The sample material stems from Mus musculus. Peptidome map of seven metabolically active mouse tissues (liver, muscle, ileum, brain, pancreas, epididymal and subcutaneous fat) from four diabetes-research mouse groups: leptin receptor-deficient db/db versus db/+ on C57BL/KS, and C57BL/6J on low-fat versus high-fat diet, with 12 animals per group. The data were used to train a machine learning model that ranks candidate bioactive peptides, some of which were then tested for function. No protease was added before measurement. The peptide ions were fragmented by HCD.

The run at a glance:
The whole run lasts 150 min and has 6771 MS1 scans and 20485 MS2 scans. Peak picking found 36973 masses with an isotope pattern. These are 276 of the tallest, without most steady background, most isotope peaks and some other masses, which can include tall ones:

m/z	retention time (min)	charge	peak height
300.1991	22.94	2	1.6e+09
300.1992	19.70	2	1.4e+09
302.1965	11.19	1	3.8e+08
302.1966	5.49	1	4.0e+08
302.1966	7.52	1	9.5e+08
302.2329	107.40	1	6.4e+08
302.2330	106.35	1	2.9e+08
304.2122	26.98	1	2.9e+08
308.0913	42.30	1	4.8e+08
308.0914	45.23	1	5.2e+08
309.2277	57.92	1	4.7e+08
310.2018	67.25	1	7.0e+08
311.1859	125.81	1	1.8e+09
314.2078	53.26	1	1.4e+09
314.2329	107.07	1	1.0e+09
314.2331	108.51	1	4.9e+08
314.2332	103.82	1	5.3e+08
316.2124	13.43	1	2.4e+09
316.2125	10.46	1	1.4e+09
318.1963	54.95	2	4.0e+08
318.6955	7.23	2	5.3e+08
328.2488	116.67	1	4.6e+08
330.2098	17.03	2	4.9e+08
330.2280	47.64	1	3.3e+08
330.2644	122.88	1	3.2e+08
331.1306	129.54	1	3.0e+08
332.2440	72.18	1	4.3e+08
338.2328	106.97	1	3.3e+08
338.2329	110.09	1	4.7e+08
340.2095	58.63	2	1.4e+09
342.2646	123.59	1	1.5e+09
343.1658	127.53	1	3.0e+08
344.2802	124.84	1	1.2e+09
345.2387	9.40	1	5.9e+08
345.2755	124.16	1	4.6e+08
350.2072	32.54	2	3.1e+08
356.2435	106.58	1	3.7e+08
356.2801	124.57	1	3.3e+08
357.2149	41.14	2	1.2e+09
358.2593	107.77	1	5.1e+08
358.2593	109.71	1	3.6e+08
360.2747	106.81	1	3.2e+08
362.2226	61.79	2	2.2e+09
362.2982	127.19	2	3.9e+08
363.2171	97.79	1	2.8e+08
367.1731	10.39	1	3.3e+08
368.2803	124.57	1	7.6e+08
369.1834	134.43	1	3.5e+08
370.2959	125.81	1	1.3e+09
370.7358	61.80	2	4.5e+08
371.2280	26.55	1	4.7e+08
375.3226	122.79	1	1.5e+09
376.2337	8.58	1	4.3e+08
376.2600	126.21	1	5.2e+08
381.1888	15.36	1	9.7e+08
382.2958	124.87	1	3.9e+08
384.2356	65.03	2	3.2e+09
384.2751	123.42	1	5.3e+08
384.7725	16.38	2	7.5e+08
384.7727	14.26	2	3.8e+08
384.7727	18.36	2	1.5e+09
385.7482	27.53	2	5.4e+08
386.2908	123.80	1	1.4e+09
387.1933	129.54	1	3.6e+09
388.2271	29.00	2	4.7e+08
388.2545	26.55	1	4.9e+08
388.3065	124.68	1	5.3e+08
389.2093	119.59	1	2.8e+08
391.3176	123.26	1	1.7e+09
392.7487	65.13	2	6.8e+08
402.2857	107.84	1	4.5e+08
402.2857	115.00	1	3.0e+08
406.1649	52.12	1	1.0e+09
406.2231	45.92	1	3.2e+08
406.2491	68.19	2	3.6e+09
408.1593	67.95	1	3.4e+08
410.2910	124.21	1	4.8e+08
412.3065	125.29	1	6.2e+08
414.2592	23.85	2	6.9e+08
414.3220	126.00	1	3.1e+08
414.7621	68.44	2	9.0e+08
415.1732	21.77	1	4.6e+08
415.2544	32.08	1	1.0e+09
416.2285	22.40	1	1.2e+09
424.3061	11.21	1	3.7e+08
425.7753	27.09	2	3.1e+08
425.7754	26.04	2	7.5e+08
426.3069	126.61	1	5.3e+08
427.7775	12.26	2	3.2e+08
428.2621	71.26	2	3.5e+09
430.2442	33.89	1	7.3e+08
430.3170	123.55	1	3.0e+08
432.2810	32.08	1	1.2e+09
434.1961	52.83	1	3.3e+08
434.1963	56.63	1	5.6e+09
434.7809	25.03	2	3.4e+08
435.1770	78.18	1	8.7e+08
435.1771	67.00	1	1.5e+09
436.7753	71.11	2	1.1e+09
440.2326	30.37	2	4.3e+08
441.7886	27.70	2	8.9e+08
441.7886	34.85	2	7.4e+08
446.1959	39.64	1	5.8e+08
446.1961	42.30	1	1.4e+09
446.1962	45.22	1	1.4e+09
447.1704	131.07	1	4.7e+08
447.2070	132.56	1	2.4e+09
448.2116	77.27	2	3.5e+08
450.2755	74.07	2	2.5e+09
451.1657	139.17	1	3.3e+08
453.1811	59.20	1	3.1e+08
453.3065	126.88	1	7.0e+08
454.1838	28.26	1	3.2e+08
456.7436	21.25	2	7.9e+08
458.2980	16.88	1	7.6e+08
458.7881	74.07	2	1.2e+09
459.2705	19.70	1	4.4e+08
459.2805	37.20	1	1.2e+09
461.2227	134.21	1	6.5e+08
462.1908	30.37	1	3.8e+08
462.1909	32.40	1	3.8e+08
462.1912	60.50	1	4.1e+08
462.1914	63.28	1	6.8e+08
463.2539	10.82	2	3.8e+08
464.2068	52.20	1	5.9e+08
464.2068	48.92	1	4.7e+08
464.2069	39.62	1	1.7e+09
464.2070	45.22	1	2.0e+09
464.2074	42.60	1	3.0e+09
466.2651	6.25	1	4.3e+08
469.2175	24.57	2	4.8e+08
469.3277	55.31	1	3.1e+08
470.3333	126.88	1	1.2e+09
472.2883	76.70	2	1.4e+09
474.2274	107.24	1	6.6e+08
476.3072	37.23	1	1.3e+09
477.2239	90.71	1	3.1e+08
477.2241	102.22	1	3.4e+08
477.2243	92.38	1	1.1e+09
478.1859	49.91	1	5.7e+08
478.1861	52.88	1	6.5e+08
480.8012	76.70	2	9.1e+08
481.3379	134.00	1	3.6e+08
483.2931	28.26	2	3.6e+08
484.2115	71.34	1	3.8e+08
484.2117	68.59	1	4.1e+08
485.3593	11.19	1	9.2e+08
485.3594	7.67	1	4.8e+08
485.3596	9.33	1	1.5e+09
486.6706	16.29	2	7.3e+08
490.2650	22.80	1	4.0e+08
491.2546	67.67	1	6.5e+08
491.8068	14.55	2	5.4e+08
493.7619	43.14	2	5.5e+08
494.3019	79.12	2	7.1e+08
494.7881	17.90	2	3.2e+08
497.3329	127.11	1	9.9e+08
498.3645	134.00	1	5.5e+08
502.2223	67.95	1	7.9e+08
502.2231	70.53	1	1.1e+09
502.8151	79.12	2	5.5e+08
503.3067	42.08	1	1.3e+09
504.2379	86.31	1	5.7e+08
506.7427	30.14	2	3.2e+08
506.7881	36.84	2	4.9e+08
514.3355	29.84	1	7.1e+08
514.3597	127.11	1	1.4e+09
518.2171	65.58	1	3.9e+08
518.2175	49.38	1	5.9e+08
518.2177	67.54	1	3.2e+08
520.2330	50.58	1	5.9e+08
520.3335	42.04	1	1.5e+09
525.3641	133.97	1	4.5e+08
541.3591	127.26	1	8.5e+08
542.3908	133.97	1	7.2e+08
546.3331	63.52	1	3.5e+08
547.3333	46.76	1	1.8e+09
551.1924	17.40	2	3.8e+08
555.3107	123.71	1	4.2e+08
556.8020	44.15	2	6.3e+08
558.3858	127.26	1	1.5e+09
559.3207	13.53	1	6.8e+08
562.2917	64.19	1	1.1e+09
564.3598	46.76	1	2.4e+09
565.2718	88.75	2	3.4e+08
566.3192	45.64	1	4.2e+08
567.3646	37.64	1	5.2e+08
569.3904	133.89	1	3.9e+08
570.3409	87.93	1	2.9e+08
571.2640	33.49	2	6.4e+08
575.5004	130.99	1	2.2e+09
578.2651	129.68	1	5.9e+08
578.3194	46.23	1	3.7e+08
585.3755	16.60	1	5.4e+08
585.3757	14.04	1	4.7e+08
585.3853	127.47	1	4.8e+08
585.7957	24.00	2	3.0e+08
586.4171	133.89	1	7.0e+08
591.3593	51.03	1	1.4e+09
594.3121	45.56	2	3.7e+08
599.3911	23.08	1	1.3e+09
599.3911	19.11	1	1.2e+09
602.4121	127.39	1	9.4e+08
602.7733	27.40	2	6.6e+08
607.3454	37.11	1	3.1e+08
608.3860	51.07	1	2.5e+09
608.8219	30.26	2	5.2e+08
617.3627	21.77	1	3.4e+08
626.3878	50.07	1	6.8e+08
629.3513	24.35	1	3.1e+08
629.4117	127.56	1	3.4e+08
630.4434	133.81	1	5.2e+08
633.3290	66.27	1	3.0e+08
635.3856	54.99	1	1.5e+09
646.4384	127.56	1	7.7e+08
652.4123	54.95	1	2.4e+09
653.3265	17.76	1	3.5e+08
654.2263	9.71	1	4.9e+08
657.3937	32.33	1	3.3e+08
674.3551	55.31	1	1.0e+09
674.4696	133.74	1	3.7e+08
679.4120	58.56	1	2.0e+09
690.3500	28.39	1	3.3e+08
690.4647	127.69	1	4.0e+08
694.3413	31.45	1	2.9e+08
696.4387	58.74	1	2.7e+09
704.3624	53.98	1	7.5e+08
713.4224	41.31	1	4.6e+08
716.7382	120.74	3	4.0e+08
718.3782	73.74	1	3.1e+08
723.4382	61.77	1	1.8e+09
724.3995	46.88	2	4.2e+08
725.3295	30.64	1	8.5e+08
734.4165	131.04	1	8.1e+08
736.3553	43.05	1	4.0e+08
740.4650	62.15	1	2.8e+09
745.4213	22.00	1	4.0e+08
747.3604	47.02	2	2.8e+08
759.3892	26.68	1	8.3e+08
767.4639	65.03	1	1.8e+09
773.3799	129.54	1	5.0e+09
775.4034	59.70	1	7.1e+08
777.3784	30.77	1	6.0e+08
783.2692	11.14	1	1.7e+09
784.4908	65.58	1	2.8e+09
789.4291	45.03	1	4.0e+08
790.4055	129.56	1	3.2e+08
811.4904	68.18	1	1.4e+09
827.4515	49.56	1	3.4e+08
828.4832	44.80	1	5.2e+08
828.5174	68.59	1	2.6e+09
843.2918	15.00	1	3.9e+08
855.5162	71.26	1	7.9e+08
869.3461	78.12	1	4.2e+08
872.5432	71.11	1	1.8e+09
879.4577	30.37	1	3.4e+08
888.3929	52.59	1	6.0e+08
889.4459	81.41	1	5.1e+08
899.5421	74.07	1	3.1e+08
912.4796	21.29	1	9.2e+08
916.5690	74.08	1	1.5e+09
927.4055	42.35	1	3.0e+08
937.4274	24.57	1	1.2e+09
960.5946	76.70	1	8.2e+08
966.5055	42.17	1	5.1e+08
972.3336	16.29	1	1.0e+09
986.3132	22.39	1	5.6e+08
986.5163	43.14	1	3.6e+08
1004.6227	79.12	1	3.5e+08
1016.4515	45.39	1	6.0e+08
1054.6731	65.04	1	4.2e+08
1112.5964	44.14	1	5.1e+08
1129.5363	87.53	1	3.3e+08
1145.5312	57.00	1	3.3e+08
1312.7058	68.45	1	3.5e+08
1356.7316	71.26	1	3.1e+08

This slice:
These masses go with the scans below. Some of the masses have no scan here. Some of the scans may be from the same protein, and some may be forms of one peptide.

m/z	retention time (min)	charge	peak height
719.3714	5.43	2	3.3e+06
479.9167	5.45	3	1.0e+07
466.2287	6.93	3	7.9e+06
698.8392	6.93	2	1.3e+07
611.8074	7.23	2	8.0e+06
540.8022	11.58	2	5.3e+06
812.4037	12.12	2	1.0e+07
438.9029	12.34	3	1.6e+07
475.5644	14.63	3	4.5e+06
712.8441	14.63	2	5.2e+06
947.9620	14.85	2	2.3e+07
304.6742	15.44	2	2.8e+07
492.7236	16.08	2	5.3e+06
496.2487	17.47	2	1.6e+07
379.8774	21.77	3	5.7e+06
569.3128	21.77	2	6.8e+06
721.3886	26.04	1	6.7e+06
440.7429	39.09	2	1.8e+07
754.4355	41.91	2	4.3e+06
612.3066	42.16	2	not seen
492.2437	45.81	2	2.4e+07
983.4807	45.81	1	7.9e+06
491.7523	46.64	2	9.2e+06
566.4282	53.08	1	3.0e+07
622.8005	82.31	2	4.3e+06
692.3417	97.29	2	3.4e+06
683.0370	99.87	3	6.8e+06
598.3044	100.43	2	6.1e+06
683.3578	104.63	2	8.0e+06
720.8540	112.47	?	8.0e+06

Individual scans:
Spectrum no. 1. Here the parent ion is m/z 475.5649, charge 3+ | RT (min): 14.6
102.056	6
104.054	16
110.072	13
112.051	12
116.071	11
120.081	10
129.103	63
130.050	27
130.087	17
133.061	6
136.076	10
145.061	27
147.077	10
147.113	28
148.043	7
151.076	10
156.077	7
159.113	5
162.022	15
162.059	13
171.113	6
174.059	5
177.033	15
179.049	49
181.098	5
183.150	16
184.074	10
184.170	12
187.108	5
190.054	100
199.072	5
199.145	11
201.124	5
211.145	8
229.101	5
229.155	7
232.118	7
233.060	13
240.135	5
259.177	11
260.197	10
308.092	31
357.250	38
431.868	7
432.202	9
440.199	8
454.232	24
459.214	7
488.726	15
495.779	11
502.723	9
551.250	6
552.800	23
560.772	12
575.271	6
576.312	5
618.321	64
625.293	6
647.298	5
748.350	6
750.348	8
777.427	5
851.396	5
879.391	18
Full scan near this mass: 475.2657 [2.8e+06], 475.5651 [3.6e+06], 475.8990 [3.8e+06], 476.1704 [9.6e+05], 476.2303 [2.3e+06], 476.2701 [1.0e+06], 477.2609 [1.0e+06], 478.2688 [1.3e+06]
Best candidate: (+42.01)-M(+15.99)MNGRPGHEPLK
Match confidence: 95%
Interpreted peaks:
* 147.113 = y1
* 260.197 = y2
* 357.250 = y3
* 777.427 = y7
* 495.779 = y9++
* 552.800 = y10++
* 618.321 = y11++
* 190.054 = b1
* 129.103 = y1-H2O
* 130.087 = y1-NH3
* 162.059 = a1
* 454.232 = parent-CH4SO+++
* 459.214 = internal-MNGR
* 102.056 = imm. E
* 104.054 = imm. M
* 110.072 = imm. H

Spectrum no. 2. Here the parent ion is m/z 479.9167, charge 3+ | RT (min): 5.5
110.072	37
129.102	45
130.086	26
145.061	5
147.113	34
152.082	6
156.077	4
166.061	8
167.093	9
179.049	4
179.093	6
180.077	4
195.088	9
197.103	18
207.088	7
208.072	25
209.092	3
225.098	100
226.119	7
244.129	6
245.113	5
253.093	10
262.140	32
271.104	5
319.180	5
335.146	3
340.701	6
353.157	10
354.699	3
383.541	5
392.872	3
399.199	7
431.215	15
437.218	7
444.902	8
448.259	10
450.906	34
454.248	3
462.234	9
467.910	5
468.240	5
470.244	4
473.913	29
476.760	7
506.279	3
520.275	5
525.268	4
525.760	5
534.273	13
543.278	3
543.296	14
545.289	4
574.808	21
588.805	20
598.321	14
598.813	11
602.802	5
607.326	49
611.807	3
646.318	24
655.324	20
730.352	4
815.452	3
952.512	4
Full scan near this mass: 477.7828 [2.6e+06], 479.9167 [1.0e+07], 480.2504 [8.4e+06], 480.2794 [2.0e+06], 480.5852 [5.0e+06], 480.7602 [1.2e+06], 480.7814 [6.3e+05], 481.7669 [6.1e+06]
Best candidate: SHQKRAPSFHDK
Match confidence: 99%
Interpreted peaks:
* 147.113 = y1
* 262.140 = y2
* 399.199 = y3
* 730.352 = y6
* 543.296 = y9++
* 607.326 = y10++
* 450.906 = y11+++
* 225.098 = b2
* 353.157 = b3
* 319.180 = b5++
* 354.699 = b6++
* 520.275 = b9++
* 588.805 = b10++
* 646.318 = b11++
* 129.102 = y1-H2O
* 130.086 = y1-NH3
* 244.129 = y2-H2O
* 245.113 = y2-NH3
* 470.244 = y8-H2O++
* 598.321 = y10-H2O++
* 598.813 = y10-NH3++
* 207.088 = b2-H2O
* 335.146 = b3-H2O
* 197.103 = a2
* 473.913 = parent-H2O+++
* 253.093 = internal-HD
* 110.072 = imm. H

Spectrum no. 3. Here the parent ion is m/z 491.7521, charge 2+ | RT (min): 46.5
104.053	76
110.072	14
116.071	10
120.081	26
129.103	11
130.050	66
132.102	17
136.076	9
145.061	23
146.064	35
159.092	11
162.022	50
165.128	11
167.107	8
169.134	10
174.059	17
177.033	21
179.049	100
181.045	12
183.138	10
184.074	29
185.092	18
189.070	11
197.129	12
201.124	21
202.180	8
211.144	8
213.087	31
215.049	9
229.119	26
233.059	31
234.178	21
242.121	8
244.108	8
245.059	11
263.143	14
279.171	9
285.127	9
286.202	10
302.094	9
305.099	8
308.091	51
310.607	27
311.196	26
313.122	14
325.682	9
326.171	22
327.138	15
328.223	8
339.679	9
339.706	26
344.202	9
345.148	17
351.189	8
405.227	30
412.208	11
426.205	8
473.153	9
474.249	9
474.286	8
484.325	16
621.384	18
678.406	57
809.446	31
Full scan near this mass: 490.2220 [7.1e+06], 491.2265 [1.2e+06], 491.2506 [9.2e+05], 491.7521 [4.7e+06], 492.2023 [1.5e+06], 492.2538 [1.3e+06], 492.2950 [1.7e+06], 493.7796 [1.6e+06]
Best candidate: (+42.01)-MMGHRPVL
Match confidence: 99%
Interpreted peaks:
* 132.102 = y1
* 328.223 = y3
* 484.325 = y4
* 621.384 = y5
* 311.196 = y5++
* 678.406 = y6
* 339.706 = y6++
* 809.446 = y7
* 405.227 = y7++
* 174.059 = b1
* 305.099 = b2
* 426.205 = b7++
* 146.064 = a1
* 351.189 = internal-GHR
* 104.053 = imm. M
* 110.072 = imm. H

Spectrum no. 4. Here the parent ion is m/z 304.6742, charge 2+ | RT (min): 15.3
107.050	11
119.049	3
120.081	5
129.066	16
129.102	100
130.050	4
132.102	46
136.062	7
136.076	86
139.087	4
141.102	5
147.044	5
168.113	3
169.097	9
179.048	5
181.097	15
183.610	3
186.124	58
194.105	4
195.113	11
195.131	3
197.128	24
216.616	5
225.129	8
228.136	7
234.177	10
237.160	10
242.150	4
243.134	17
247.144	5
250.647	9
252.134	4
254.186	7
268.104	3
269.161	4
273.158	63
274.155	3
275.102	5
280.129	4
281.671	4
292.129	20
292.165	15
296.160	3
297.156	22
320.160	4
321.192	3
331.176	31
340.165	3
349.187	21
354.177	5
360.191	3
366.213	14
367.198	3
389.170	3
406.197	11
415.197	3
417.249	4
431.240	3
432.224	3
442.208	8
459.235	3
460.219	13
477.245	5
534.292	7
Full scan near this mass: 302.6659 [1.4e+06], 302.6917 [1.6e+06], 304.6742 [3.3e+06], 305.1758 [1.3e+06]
Best candidate: none found

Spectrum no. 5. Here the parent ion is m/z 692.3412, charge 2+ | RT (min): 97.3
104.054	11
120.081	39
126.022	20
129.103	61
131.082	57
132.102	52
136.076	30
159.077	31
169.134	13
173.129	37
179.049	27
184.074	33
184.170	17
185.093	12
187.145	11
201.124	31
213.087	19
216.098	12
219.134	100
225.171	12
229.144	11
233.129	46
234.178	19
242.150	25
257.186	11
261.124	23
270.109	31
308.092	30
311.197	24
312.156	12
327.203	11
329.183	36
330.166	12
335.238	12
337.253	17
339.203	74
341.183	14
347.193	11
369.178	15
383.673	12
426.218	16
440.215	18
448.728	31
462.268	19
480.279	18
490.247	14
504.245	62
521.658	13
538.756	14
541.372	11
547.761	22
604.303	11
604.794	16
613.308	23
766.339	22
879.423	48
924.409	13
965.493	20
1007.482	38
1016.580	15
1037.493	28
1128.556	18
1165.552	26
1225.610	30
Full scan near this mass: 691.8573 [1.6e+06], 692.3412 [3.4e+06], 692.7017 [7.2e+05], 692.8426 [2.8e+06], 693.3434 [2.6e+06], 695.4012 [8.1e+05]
Best candidate: SAPYMRSMLQSL
Match confidence: 99%
Interpreted peaks:
* 132.102 = y1
* 219.134 = y2
* 347.193 = y3
* 965.493 = y8
* 1128.556 = y9
* 1225.610 = y10
* 613.308 = y10++
* 159.077 = b2
* 924.409 = b8
* 1037.493 = b9
* 1165.552 = b10
* 201.124 = y2-H2O
* 329.183 = y3-H2O
* 330.166 = y3-NH3
* 604.303 = y10-H2O++
* 604.794 = y10-NH3++
* 131.082 = a2
* 766.339 = internal-PYMRSM
* 104.054 = imm. M
* 136.076 = imm. Y

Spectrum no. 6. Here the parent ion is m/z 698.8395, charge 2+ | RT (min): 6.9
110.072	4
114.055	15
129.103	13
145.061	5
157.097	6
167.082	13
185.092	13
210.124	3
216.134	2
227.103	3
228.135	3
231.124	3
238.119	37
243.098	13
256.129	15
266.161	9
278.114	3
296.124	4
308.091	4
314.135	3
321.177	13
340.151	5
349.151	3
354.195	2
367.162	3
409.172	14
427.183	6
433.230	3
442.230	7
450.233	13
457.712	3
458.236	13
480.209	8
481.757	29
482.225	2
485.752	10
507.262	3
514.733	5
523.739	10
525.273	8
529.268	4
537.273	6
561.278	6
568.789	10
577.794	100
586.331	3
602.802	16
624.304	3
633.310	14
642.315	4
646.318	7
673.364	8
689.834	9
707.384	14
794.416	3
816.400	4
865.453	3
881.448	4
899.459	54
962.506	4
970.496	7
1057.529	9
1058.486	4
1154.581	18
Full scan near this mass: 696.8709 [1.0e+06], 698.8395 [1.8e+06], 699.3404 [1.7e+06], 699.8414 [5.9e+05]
Best candidate: (+42.01)-AEPSAPESKHKSS
Match confidence: 99%
Interpreted peaks:
* 321.177 = y3
* 458.236 = y4
* 586.331 = y5
* 673.364 = y6
* 899.459 = y8
* 450.233 = y8++
* 970.496 = y9
* 485.752 = y9++
* 1057.529 = y10
* 529.268 = y10++
* 1154.581 = y11
* 577.794 = y11++
* 642.315 = y12++
* 114.055 = b1
* 243.098 = b2
* 340.151 = b3
* 427.183 = b4
* 602.802 = b11++
* 646.318 = b12++
* 881.448 = y8-H2O
* 568.789 = y11-H2O++
* 633.310 = y12-H2O++
* 409.172 = b4-H2O
* 480.209 = b5-H2O
* 1058.486 = b10-H2O
* 689.834 = parent-H2O++
* 157.097 = internal-PS-CO
* 167.082 = internal-PS-H2O
* 185.092 = internal-PS
* 216.134 = internal-SK
* 227.103 = internal-EP
* 238.119 = internal-PSA-H2O
* 256.129 = internal-PSA
* 266.161 = internal-KH
* 296.124 = internal-EPS-H2O
* 314.135 = internal-EPS
* 442.230 = internal-PESK
* 482.225 = internal-PSAPE
* 707.384 = internal-PESKHK
* 110.072 = imm. H

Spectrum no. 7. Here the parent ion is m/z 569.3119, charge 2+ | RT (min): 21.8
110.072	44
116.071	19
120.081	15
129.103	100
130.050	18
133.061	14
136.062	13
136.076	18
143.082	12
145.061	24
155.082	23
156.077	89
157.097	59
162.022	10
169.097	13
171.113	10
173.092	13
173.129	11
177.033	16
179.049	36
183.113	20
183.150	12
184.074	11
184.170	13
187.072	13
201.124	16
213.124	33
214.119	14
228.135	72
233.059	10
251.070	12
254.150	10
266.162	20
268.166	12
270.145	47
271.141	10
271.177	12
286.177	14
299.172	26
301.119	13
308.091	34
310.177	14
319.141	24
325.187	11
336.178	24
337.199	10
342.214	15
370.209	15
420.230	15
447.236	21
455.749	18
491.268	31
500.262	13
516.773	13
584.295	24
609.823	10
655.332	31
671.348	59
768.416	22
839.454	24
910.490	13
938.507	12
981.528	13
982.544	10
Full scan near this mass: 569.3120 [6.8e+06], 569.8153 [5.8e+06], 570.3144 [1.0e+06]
Best candidate: GVAAALAHKYH
Match confidence: 99%
Interpreted peaks:
* 156.077 = y1
* 319.141 = y2
* 447.236 = y3
* 584.295 = y4
* 655.332 = y5
* 768.416 = y6
* 839.454 = y7
* 420.230 = y7++
* 910.490 = y8
* 455.749 = y8++
* 981.528 = y9
* 491.268 = y9++
* 157.097 = b2
* 228.135 = b3
* 299.172 = b4
* 370.209 = b5
* 982.544 = b10
* 129.103 = a2
* 271.177 = a4
* 342.214 = a5
* 143.082 = internal-AA
* 171.113 = internal-VA
* 214.119 = internal-AAA
* 266.162 = internal-HK
* 337.199 = internal-AHK
* 500.262 = internal-AHKY
* 110.072 = imm. H
* 136.076 = imm. Y

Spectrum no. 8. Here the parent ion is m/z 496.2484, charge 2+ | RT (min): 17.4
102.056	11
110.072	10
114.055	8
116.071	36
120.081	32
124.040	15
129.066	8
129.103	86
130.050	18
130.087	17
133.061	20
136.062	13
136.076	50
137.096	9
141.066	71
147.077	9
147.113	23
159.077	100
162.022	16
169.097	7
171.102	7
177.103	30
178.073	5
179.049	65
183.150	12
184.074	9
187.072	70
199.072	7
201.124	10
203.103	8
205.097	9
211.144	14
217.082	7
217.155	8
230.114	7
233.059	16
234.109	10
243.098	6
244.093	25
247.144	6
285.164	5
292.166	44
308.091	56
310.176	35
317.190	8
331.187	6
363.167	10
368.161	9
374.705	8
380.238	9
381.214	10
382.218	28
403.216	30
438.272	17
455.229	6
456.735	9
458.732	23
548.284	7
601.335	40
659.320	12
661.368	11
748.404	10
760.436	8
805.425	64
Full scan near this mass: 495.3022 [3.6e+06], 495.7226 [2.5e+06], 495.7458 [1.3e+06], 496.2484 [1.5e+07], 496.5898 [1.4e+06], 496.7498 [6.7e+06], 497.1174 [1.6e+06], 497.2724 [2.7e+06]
Best candidate: GEGFYKYK
Match confidence: 99%
Interpreted peaks:
* 147.113 = y1
* 310.176 = y2
* 438.272 = y3
* 601.335 = y4
* 748.404 = y5
* 374.705 = y5++
* 805.425 = y6
* 403.216 = y6++
* 187.072 = b2
* 244.093 = b3
* 129.103 = y1-H2O
* 130.087 = y1-NH3
* 292.166 = y2-H2O
* 458.732 = y7-H2O++
* 159.077 = a2
* 177.103 = internal-GF-CO
* 205.097 = internal-GF
* 368.161 = internal-GFY
* 455.229 = internal-YKY
* 102.056 = imm. E
* 120.081 = imm. F
* 136.076 = imm. Y

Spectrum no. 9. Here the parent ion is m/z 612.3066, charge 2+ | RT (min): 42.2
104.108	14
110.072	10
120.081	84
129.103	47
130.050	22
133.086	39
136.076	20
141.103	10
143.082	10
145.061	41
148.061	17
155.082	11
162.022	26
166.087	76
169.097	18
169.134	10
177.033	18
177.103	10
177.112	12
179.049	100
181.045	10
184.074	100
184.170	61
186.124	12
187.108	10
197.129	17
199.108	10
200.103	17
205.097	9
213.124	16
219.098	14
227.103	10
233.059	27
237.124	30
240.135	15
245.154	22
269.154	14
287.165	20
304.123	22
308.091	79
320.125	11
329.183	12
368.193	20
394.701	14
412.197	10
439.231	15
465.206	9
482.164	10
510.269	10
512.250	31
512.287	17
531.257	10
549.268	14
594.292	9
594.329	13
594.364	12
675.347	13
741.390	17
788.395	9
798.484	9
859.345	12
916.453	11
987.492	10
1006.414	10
Best candidate: GKDFTPAAQAAF
Match confidence: 99%
Interpreted peaks:
* 166.087 = y1
* 237.124 = y2
* 675.347 = y7
* 186.124 = b2
* 549.268 = b5
* 788.395 = b8
* 394.701 = b8++
* 916.453 = b9
* 987.492 = b10
* 169.097 = b2-NH3
* 531.257 = b5-H2O
* 240.135 = internal-PAA
* 368.193 = internal-PAAQ
* 439.231 = internal-PAAQA
* 510.269 = internal-PAAQAA
* 120.081 = imm. F

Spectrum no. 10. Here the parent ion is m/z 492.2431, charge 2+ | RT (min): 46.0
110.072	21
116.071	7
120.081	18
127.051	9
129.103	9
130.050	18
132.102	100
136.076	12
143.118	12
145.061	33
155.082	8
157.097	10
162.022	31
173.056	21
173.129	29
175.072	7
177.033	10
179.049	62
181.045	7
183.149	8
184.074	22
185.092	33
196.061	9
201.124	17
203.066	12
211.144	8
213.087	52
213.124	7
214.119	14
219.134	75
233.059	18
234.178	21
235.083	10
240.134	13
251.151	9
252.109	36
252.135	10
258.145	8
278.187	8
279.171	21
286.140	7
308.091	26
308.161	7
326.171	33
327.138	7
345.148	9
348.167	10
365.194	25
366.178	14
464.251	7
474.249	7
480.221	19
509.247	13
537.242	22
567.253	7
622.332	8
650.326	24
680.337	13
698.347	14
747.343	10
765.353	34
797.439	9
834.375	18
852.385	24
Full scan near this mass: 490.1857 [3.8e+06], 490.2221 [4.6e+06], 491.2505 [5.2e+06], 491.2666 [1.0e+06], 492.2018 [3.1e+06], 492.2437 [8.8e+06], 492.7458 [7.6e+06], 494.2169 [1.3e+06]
Best candidate: DGLNHLDSL
Match confidence: 99%
Interpreted peaks:
* 132.102 = y1
* 219.134 = y2
* 698.347 = y6
* 173.056 = b2
* 286.140 = b3
* 537.242 = b5
* 650.326 = b6
* 765.353 = b7
* 852.385 = b8
* 201.124 = y2-H2O
* 680.337 = y6-H2O
* 747.343 = b7-H2O
* 834.375 = b8-H2O
* 145.061 = a2
* 258.145 = a3
* 509.247 = a5
* 622.332 = a6
* 365.194 = internal-LNH
* 366.178 = internal-HLD
* 480.221 = internal-NHLD
* 110.072 = imm. H

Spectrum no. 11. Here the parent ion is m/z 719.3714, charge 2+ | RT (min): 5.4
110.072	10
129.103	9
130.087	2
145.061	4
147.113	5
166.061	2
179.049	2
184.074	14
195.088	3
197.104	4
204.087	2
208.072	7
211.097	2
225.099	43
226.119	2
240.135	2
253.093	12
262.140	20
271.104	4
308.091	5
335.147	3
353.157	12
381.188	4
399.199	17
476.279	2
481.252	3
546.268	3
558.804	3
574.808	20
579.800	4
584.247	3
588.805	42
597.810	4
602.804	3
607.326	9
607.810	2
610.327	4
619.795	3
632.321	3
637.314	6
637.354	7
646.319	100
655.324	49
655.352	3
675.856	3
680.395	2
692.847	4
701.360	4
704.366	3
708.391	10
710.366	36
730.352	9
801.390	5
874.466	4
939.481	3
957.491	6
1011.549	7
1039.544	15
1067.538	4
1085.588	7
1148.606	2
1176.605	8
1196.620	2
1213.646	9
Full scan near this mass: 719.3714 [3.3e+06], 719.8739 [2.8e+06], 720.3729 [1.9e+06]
Same neutral mass as scan 2, at another charge and at about the same time. The peaks in common include scan 2's b3, b10++, b11++, y1, y2, y3, y6 and y10++.
Best candidate: SHQKRAPSFHDK
Match confidence: 99%
Interpreted peaks:
* 147.113 = y1
* 262.140 = y2
* 399.199 = y3
* 546.268 = y4
* 730.352 = y6
* 801.390 = y7
* 957.491 = y8
* 1085.588 = y9
* 1213.646 = y10
* 607.326 = y10++
* 675.856 = y11++
* 225.099 = b2
* 353.157 = b3
* 481.252 = b4
* 637.354 = b5
* 708.391 = b6
* 1039.544 = b9
* 1176.605 = b10
* 588.805 = b10++
* 646.319 = b11++
* 129.103 = y1-H2O
* 130.087 = y1-NH3
* 381.188 = y3-H2O
* 939.481 = y8-H2O
* 1196.620 = y10-NH3
* 335.147 = b3-H2O
* 874.466 = b8-H2O
* 579.800 = b10-H2O++
* 637.314 = b11-H2O++
* 197.104 = a2
* 680.395 = a6
* 1011.549 = a9
* 1148.606 = a10
* 710.366 = parent-H2O++
* 253.093 = internal-HD
* 584.247 = internal-PSFHD
* 110.072 = imm. H

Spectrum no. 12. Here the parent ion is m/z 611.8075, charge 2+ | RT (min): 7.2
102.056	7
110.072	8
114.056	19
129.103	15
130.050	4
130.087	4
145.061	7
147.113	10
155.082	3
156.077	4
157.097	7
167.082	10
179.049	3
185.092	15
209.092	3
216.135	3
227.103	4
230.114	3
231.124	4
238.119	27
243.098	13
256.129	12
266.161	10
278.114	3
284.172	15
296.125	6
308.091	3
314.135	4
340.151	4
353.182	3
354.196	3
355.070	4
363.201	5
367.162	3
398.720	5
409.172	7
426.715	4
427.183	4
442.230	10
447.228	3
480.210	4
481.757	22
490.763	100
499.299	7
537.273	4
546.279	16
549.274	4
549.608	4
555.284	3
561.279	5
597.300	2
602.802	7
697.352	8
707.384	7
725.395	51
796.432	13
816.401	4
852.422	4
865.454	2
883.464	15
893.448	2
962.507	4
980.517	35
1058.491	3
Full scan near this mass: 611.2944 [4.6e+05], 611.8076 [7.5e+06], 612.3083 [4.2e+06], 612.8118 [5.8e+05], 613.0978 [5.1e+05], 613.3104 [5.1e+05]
Against scan 6, the neutral mass is about 174.06 Da lighter. The peaks in common include scan 6's b1, b2, b3 and b4. Moved by the same mass, divided by the ion's charge: that scan's y3 to 147.113 (y1 here), y4 to 284.172 (y2 here), y6 to 499.299 (y4 here), y8 to 725.395 (y6 here), y8++ to 363.201 (y6++ here).
Best candidate: (+42.01)-AEPSAPESKHK
Match confidence: 99%
Interpreted peaks:
* 147.113 = y1
* 284.172 = y2
* 499.299 = y4
* 725.395 = y6
* 363.201 = y6++
* 796.432 = y7
* 398.720 = y7++
* 883.464 = y8
* 980.517 = y9
* 490.763 = y9++
* 555.284 = y10++
* 114.056 = b1
* 243.098 = b2
* 340.151 = b3
* 427.183 = b4
* 129.103 = y1-H2O
* 130.087 = y1-NH3
* 266.161 = y2-H2O
* 707.384 = y6-H2O
* 354.196 = y6-H2O++
* 865.454 = y8-H2O
* 962.507 = y9-H2O
* 481.757 = y9-H2O++
* 546.279 = y10-H2O++
* 409.172 = b4-H2O
* 480.210 = b5-H2O
* 1058.491 = b10-H2O
* 602.802 = parent-H2O++
* 157.097 = internal-PS-CO
* 167.082 = internal-PS-H2O
* 185.092 = internal-PS
* 209.092 = internal-EP-H2O
* 216.135 = internal-SK
* 227.103 = internal-EP
* 238.119 = internal-PSA-H2O
* 256.129 = internal-PSA
* 296.125 = internal-EPS-H2O
* 314.135 = internal-EPS
* 353.182 = internal-PSAP
* 442.230 = internal-PESK
* 102.056 = imm. E
* 110.072 = imm. H

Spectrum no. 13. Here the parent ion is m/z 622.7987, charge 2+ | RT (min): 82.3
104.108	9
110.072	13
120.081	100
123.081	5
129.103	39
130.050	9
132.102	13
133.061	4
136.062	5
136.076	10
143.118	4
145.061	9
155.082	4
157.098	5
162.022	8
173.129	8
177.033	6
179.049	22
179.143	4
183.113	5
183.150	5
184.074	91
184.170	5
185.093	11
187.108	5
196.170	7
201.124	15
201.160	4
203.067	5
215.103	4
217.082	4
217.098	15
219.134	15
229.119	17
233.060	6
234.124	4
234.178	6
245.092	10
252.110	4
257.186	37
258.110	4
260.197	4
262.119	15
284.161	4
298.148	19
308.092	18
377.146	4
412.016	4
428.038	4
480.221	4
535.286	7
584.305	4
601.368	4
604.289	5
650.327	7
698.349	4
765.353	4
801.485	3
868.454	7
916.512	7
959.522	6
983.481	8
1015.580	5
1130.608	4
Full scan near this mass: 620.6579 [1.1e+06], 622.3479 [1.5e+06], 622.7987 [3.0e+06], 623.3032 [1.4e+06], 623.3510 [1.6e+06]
Compared with scan 10, this peptide measures about 261.11 Da heavier. Recurring here: that scan's y1, y2 and y6.
Best candidate: FNDGLNHLDSL
Match confidence: 99%
Interpreted peaks:
* 132.102 = y1
* 219.134 = y2
* 584.305 = y5
* 698.349 = y6
* 868.454 = y8
* 983.481 = y9
* 262.119 = b2
* 377.146 = b3
* 201.124 = y2-H2O
* 245.092 = b2-NH3
* 234.124 = a2
* 480.221 = internal-NHLD
* 110.072 = imm. H
* 120.081 = imm. F
Likely interfering peptide: IDVDTVNGGLKL [z=2] - b2 229.119, y2 260.197, y6 601.368, y8 801.485, y9 916.512, y10 1015.580, y11 1130.608

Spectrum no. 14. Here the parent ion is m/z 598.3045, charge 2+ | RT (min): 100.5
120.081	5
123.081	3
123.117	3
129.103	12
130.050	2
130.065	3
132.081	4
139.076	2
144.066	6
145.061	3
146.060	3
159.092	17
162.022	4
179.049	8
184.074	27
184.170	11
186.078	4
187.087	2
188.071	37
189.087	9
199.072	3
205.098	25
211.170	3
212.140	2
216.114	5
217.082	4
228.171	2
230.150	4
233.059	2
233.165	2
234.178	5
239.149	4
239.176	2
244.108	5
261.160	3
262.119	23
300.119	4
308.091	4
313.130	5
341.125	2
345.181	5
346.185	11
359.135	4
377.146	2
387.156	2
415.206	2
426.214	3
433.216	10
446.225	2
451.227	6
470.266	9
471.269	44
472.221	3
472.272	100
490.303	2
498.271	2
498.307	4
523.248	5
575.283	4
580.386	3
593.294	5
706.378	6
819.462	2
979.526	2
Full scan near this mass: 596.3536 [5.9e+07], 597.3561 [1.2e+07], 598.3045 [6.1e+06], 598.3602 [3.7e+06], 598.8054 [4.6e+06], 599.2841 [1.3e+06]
Best candidate: DTTKFILDGW
Match confidence: 99%
Interpreted peaks:
* 205.098 = y1
* 262.119 = y2
* 377.146 = y3
* 979.526 = y8
* 217.082 = b2
* 446.225 = b4
* 593.294 = b5
* 706.378 = b6
* 819.462 = b7
* 187.087 = y1-H2O
* 244.108 = y2-H2O
* 359.135 = y3-H2O
* 472.221 = y4-H2O
* 199.072 = b2-H2O
* 300.119 = b3-H2O
* 575.283 = b5-H2O
* 345.181 = b6-NH3++
* 189.087 = a2
* 490.303 = internal-TKFI
* 120.081 = imm. F
* 159.092 = imm. W

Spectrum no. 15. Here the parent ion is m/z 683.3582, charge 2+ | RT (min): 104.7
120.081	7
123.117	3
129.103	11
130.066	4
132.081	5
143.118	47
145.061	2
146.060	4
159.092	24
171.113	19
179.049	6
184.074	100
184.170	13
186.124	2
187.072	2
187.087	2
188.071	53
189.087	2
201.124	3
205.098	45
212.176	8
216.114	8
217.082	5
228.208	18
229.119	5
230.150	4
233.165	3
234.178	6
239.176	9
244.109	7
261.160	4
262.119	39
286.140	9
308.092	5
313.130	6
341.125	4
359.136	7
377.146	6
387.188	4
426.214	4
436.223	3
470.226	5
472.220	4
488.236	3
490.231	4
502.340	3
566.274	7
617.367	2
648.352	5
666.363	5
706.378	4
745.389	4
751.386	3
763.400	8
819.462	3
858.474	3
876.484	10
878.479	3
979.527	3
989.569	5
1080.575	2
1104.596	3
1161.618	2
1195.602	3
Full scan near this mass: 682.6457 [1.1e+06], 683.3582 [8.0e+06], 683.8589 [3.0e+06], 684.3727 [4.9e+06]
Relative to scan 14, the neutral mass is about 170.11 Da heavier. Recurring here: scan 14's y1, y2, y3 and y8. Shifted by that mass: scan 14's b2 to 387.188 (b4 here), b5 to 763.400 (b7 here), b6 to 876.484 (b8 here), b7 to 989.569 (b9 here).
Best candidate: GLDTTKFILDGW
Match confidence: 99%
Interpreted peaks:
* 205.098 = y1
* 262.119 = y2
* 377.146 = y3
* 490.231 = y4
* 878.479 = y7
* 979.527 = y8
* 1080.575 = y9
* 1195.602 = y10
* 171.113 = b2
* 286.140 = b3
* 387.188 = b4
* 488.236 = b5
* 763.400 = b7
* 876.484 = b8
* 989.569 = b9
* 1104.596 = b10
* 1161.618 = b11
* 187.087 = y1-H2O
* 244.109 = y2-H2O
* 359.136 = y3-H2O
* 472.220 = y4-H2O
* 470.226 = b5-H2O
* 745.389 = b7-H2O
* 858.474 = b8-H2O
* 143.118 = a2
* 189.087 = internal-DT-CO
* 201.124 = internal-LD-CO
* 217.082 = internal-DT
* 229.119 = internal-LD
* 230.150 = internal-TK
* 233.165 = internal-FI-CO
* 261.160 = internal-FI
* 502.340 = internal-KFIL
* 120.081 = imm. F
* 159.092 = imm. W

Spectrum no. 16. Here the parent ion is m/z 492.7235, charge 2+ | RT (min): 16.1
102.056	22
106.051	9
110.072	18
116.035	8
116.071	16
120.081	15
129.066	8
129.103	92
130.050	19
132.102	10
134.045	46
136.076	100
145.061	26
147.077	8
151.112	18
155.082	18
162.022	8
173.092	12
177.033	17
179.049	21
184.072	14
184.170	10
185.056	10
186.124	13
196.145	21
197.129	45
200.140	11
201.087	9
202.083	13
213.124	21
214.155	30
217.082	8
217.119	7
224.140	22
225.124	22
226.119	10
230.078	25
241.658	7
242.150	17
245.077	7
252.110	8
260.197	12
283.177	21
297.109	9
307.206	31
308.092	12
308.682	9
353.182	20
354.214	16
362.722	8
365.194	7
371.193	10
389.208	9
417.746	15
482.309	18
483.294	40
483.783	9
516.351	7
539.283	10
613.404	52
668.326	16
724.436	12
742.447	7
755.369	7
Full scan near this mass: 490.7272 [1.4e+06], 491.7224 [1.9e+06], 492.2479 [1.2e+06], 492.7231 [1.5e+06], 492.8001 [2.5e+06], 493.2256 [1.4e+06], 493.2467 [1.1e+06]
Best candidate: NDGLNHLDS
Match confidence: 65%
Runners-up: another sequence or form, 35%
Interpreted peaks:
* 106.051 = y1
* 755.369 = y7
* 230.078 = b2
* 202.083 = a2
* 110.072 = imm. H

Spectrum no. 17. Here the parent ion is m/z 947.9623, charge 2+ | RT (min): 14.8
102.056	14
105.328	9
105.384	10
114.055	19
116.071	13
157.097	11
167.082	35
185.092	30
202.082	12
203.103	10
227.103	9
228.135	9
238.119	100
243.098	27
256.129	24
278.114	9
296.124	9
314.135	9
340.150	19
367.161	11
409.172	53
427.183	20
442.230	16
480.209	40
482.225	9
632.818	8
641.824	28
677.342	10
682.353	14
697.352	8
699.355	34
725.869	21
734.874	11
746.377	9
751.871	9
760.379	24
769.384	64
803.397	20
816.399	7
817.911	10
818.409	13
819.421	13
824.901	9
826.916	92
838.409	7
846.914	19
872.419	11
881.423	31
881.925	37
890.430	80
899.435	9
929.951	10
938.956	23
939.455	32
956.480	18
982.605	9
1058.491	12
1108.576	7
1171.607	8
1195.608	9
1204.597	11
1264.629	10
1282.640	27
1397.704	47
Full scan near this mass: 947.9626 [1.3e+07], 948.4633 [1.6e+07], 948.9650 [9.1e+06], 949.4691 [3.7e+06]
Against scan 6, this peptide measures about 498.25 Da heavier. The peaks in common include that scan's b1, b2, b3 and b4. Moved by the same mass, divided by the ion's charge: that scan's y3 to 819.421 (y8 here), y4 to 956.480 (y9 here), y6 to 1171.607 (y11 here), y8 to 1397.704 (y13 here), y8++ to 699.355 (y13++ here).
Best candidate: (+42.01)-AEPSAPESKHKSSLNSSP
Match confidence: 99%
Interpreted peaks:
* 116.071 = y1
* 203.103 = y2
* 819.421 = y8
* 956.480 = y9
* 1171.607 = y11
* 1397.704 = y13
* 699.355 = y13++
* 734.874 = y14++
* 826.916 = y16++
* 114.055 = b1
* 243.098 = b2
* 340.150 = b3
* 427.183 = b4
* 1204.597 = b11
* 746.377 = b14++
* 803.397 = b15++
* 846.914 = b16++
* 890.430 = b17++
* 185.092 = y2-H2O
* 1282.640 = y12-H2O
* 641.824 = y12-H2O++
* 725.869 = y14-H2O++
* 769.384 = y15-H2O++
* 817.911 = y16-H2O++
* 818.409 = y16-NH3++
* 409.172 = b4-H2O
* 480.209 = b5-H2O
* 1058.491 = b10-H2O
* 881.423 = b17-H2O++
* 938.956 = parent-H2O++
* 202.082 = internal-NS
* 227.103 = internal-EP
* 228.135 = internal-LN
* 238.119 = internal-PSA-H2O
* 256.129 = internal-PSA
* 296.124 = internal-EPS-H2O
* 314.135 = internal-EPS
* 442.230 = internal-PESK
* 482.225 = internal-PSAPE
* 102.056 = imm. E
* 881.925 = b17-H2O++ isotope
* 939.455 = parent-H2O++ isotope

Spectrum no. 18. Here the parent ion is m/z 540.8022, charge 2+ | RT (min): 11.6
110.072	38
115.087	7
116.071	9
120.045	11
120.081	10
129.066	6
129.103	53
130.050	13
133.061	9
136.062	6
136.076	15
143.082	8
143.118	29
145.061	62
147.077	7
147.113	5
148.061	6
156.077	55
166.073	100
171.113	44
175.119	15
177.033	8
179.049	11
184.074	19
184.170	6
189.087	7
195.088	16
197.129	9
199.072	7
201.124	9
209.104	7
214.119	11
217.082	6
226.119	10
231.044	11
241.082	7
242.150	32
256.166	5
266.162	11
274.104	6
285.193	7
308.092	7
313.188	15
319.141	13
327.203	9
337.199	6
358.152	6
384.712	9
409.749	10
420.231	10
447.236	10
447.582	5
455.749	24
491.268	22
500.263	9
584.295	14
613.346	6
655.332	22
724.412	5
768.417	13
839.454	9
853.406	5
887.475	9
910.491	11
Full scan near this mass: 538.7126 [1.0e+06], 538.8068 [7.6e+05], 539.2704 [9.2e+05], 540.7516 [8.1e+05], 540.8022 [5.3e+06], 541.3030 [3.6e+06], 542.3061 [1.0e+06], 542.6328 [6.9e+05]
Compared with scan 7, the neutral mass is about 57.02 Da lighter. Shared peaks include scan 7's y4, y5, y6, y7, y7++, y8, y8++ and y9++. Shifted by that mass: scan 7's b3 to 171.113 (b2 here), b4 to 242.150 (b3 here), b5 to 313.188 (b4 here).
Best candidate: VAAALAHKYH
Match confidence: 99%
Interpreted peaks:
* 156.077 = y1
* 319.141 = y2
* 447.236 = y3
* 584.295 = y4
* 655.332 = y5
* 768.417 = y6
* 384.712 = y6++
* 839.454 = y7
* 420.231 = y7++
* 910.491 = y8
* 455.749 = y8++
* 491.268 = y9++
* 171.113 = b2
* 242.150 = b3
* 313.188 = b4
* 143.118 = a2
* 285.193 = a4
* 115.087 = internal-AA-CO
* 143.082 = internal-AA
* 209.104 = internal-AH
* 214.119 = internal-AAA
* 256.166 = internal-AAL
* 266.162 = internal-HK
* 327.203 = internal-AAAL
* 337.199 = internal-AHK
* 500.263 = internal-AHKY
* 110.072 = imm. H
* 136.076 = imm. Y

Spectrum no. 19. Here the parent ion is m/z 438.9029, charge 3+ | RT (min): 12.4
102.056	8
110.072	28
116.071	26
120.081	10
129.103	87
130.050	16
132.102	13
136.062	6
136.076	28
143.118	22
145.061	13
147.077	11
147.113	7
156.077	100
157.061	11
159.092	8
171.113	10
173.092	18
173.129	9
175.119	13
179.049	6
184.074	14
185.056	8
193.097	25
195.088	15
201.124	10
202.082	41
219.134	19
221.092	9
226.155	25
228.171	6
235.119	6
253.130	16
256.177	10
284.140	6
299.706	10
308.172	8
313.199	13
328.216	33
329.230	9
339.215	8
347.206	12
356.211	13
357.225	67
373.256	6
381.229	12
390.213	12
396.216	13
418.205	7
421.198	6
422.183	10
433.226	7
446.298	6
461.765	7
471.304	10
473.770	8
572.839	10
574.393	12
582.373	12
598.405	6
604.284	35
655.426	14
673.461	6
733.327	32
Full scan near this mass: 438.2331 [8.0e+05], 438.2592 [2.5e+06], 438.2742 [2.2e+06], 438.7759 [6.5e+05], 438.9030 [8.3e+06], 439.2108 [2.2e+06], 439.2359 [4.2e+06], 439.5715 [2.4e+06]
Best candidate: RVTPKEWRDQ
Match confidence: 99%
Interpreted peaks:
* 147.077 = y1
* 418.205 = y3
* 604.284 = y4
* 733.327 = y5
* 256.177 = b2
* 357.225 = b3
* 582.373 = b5
* 356.211 = b6++
* 130.050 = y1-NH3
* 339.215 = b3-H2O
* 347.206 = b6-H2O++
* 329.230 = a3
* 433.226 = parent-NH3+++
* 102.056 = imm. E
* 159.092 = imm. W

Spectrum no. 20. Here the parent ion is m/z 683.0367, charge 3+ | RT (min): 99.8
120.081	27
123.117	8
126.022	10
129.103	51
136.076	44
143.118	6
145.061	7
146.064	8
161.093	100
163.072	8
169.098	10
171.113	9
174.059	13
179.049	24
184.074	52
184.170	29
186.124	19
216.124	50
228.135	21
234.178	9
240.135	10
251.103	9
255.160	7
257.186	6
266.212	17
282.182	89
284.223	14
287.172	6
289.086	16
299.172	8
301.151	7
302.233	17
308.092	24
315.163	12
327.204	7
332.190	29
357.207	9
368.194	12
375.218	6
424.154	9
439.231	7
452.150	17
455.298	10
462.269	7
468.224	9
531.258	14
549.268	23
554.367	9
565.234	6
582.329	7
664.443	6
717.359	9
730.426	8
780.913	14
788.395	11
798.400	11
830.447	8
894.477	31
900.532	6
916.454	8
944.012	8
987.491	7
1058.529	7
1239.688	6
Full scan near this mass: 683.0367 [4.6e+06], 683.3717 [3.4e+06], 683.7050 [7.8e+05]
Against scan 9, this peptide measures about 823.49 Da heavier. Shared peaks include scan 9's b2, b5, b8, b9 and b10.
Best candidate: GKDFTPAAQAAFQKVVAGVAA
Match confidence: 99%
Interpreted peaks:
* 161.093 = y2
* 186.124 = b2
* 301.151 = b3
* 549.268 = b5
* 717.359 = b7
* 788.395 = b8
* 916.454 = b9
* 987.491 = b10
* 1058.529 = b11
* 780.913 = b15++
* 830.447 = b16++
* 894.477 = b18++
* 944.012 = b19++
* 299.172 = y4-H2O
* 169.098 = b2-NH3
* 531.258 = b5-H2O
* 228.135 = internal-VAG
* 240.135 = internal-PAA
* 327.204 = internal-VVAG
* 368.194 = internal-PAAQ
* 439.231 = internal-PAAQA
* 455.298 = internal-QKVV
* 120.081 = imm. F

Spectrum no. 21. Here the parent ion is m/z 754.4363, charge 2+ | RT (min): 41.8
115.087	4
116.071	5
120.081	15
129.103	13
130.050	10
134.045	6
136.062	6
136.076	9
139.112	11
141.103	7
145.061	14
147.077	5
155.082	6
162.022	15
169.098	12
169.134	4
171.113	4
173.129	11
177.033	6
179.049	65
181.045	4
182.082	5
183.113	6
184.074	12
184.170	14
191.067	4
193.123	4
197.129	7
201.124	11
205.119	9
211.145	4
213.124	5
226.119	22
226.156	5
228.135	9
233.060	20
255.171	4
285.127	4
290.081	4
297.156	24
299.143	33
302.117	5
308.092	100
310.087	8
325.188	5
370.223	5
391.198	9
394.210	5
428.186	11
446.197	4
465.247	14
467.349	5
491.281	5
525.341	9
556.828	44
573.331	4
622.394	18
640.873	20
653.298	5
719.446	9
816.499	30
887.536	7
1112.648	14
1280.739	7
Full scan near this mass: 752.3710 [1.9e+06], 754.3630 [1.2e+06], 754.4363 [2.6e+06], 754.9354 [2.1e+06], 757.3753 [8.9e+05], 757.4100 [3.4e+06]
Best candidate: GAVPAPQAPPPPPKAL
Match confidence: 99%
Interpreted peaks:
* 525.341 = y5
* 622.394 = y6
* 719.446 = y7
* 816.499 = y8
* 887.536 = y9
* 1112.648 = y11
* 556.828 = y11++
* 1280.739 = y13
* 640.873 = y13++
* 228.135 = b3
* 325.188 = b4
* 297.156 = internal-APQ
* 394.210 = internal-PAPQ
* 465.247 = internal-PAPQA

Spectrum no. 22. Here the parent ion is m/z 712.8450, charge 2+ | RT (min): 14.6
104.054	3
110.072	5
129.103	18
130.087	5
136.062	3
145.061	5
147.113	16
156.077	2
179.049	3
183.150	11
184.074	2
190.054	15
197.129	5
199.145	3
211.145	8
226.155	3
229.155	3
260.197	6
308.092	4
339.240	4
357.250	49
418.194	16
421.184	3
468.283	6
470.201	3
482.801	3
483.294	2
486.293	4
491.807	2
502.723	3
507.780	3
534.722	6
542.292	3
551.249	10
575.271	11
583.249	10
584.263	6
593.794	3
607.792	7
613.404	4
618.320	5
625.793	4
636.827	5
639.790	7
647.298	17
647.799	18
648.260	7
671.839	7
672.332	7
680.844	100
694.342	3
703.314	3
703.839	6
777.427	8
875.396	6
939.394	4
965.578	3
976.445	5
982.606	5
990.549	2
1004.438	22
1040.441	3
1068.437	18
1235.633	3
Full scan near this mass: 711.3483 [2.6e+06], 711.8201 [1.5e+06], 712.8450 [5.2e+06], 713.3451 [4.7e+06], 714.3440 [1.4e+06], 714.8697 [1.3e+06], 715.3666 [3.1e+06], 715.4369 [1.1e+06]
The same neutral mass as scan 1, at another charge and at about the same time. The peaks in common include that scan's b1, y1, y2, y3, y7 and y11++.
Best candidate: (+42.01)-M(+15.99)MNGRPGHEPLK
Match confidence: 99%
Interpreted peaks:
* 147.113 = y1
* 260.197 = y2
* 357.250 = y3
* 486.293 = y4
* 777.427 = y7
* 990.549 = y9
* 1235.633 = y11
* 618.320 = y11++
* 190.054 = b1
* 648.260 = b5
* 939.394 = b8
* 470.201 = b8++
* 1068.437 = b9
* 534.722 = b9++
* 583.249 = b10++
* 639.790 = b11++
* 129.103 = y1-H2O
* 130.087 = y1-NH3
* 339.240 = y3-H2O
* 468.283 = y4-H2O
* 584.263 = b5-CH4SO
* 875.396 = b8-CH4SO
* 1004.438 = b9-CH4SO
* 1040.441 = a9
* 680.844 = parent-CH4SO++
* 703.839 = parent-H2O++
* 421.184 = internal-PGHE
* 104.054 = imm. M
* 110.072 = imm. H

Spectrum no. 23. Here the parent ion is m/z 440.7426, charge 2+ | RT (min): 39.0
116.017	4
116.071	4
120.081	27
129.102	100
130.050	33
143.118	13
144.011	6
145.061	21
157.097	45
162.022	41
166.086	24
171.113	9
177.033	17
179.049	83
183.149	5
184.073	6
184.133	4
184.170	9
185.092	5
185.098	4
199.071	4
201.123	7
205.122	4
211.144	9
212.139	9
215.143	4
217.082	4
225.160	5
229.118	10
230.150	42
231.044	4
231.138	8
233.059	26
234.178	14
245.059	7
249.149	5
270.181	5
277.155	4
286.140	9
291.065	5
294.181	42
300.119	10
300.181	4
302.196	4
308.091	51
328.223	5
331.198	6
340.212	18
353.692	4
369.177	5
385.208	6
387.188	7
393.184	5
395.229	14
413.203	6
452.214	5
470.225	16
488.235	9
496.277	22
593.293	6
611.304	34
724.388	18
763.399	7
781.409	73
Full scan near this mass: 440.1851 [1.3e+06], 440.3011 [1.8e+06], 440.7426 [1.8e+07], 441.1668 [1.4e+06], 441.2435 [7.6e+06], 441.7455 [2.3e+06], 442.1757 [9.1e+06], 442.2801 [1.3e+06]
Best candidate: VGLDTTKF
Match confidence: 99%
Interpreted peaks:
* 166.086 = y1
* 294.181 = y2
* 395.229 = y3
* 496.277 = y4
* 611.304 = y5
* 724.388 = y6
* 781.409 = y7
* 157.097 = b2
* 270.181 = b3
* 385.208 = b4
* 277.155 = y2-NH3
* 593.293 = y5-H2O
* 353.692 = y6-H2O++
* 763.399 = y7-H2O
* 129.102 = a2
* 143.118 = internal-GL-CO
* 171.113 = internal-GL
* 199.071 = internal-DT-H2O
* 201.123 = internal-LD-CO
* 212.139 = internal-TK-H2O
* 217.082 = internal-DT
* 229.118 = internal-LD
* 230.150 = internal-TK
* 286.140 = internal-GLD
* 331.198 = internal-TTK
* 387.188 = internal-GLDT
* 120.081 = imm. F

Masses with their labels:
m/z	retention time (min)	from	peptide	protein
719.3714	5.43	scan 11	SHQKRAPSFHDK	Cox7b
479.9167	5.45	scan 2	SHQKRAPSFHDK	Cox7b
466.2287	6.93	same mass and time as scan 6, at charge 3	(+42.01)-AEPSAPESKHKSS	Stt3b
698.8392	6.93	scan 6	(+42.01)-AEPSAPESKHKSS	Stt3b
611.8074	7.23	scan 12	(+42.01)-AEPSAPESKHK	Stt3b
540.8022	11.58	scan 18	VAAALAHKYH	Hbb-bs
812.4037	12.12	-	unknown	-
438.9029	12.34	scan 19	RVTPKEWRDQ	Cox7b
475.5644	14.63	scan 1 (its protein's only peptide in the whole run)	(+42.01)-M(+15.99)MNGRPGHEPLK	Ndufc2 (rests on one peptide)
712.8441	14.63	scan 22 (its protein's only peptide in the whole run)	(+42.01)-M(+15.99)MNGRPGHEPLK	Ndufc2 (rests on one peptide)
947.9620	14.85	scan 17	(+42.01)-AEPSAPESKHKSSLNSSP	Stt3b
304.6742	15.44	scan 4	unknown	-
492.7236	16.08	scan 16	NDGLNHLDS (uncertain)	Hbb-bs, if the peptide is right
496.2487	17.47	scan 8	GEGFYKYK	Hadh
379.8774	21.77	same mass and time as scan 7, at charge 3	GVAAALAHKYH	Hbb-bs
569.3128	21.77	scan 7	GVAAALAHKYH	Hbb-bs
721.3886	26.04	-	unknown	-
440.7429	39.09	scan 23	VGLDTTKF	Hadh
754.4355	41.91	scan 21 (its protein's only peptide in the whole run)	GAVPAPQAPPPPPKAL	Prrc2a (rests on one peptide)
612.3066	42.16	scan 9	GKDFTPAAQAAF	Hbb-bs (or a close relative)
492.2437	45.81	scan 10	DGLNHLDSL	Hbb-bs
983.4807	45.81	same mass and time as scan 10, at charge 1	DGLNHLDSL	Hbb-bs
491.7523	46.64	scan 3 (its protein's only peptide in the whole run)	(+42.01)-MMGHRPVL	Cct3 (rests on one peptide)
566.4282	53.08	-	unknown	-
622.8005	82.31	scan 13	FNDGLNHLDSL	Hbb-bs
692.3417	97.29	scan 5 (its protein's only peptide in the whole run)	SAPYMRSMLQSL	Ubqln1 (rests on one peptide)
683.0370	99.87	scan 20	GKDFTPAAQAAFQKVVAGVAA	Hbb-bs
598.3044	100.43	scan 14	DTTKFILDGW	Hadh
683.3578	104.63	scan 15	GLDTTKFILDGW	Hadh
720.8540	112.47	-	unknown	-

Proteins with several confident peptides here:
- Scans 2, 11 and 19: 2 peptides of Cytochrome c oxidase subunit 7B, mitochondrial (Cox7b, P56393). These scans cover residues 25-36 and 71-80 of its 80 residues.
- Scans 6, 12 and 17: 3 peptides of Dolichyl-diphosphooligosaccharide--protein glycosyltransferase subunit STT3B (Stt3b, Q3TDQ1). These scans cover residues 2-19 of its 823 residues.
- Scans 7, 9, 10, 13, 18 and 20: 6 peptides of Beta-globin (Hbb-bs, A8DUK4). These scans cover residues 72-82 and 120-147 of its 147 residues. 1 of the peptides could also come from a close relative. Scan 16 may belong here too.
- Scans 8, 14, 15 and 23: 4 peptides of Hydroxyacyl-coenzyme A dehydrogenase, mitochondrial (Hadh, Q61425). These scans cover residues 265-277 and 307-314 of its 314 residues.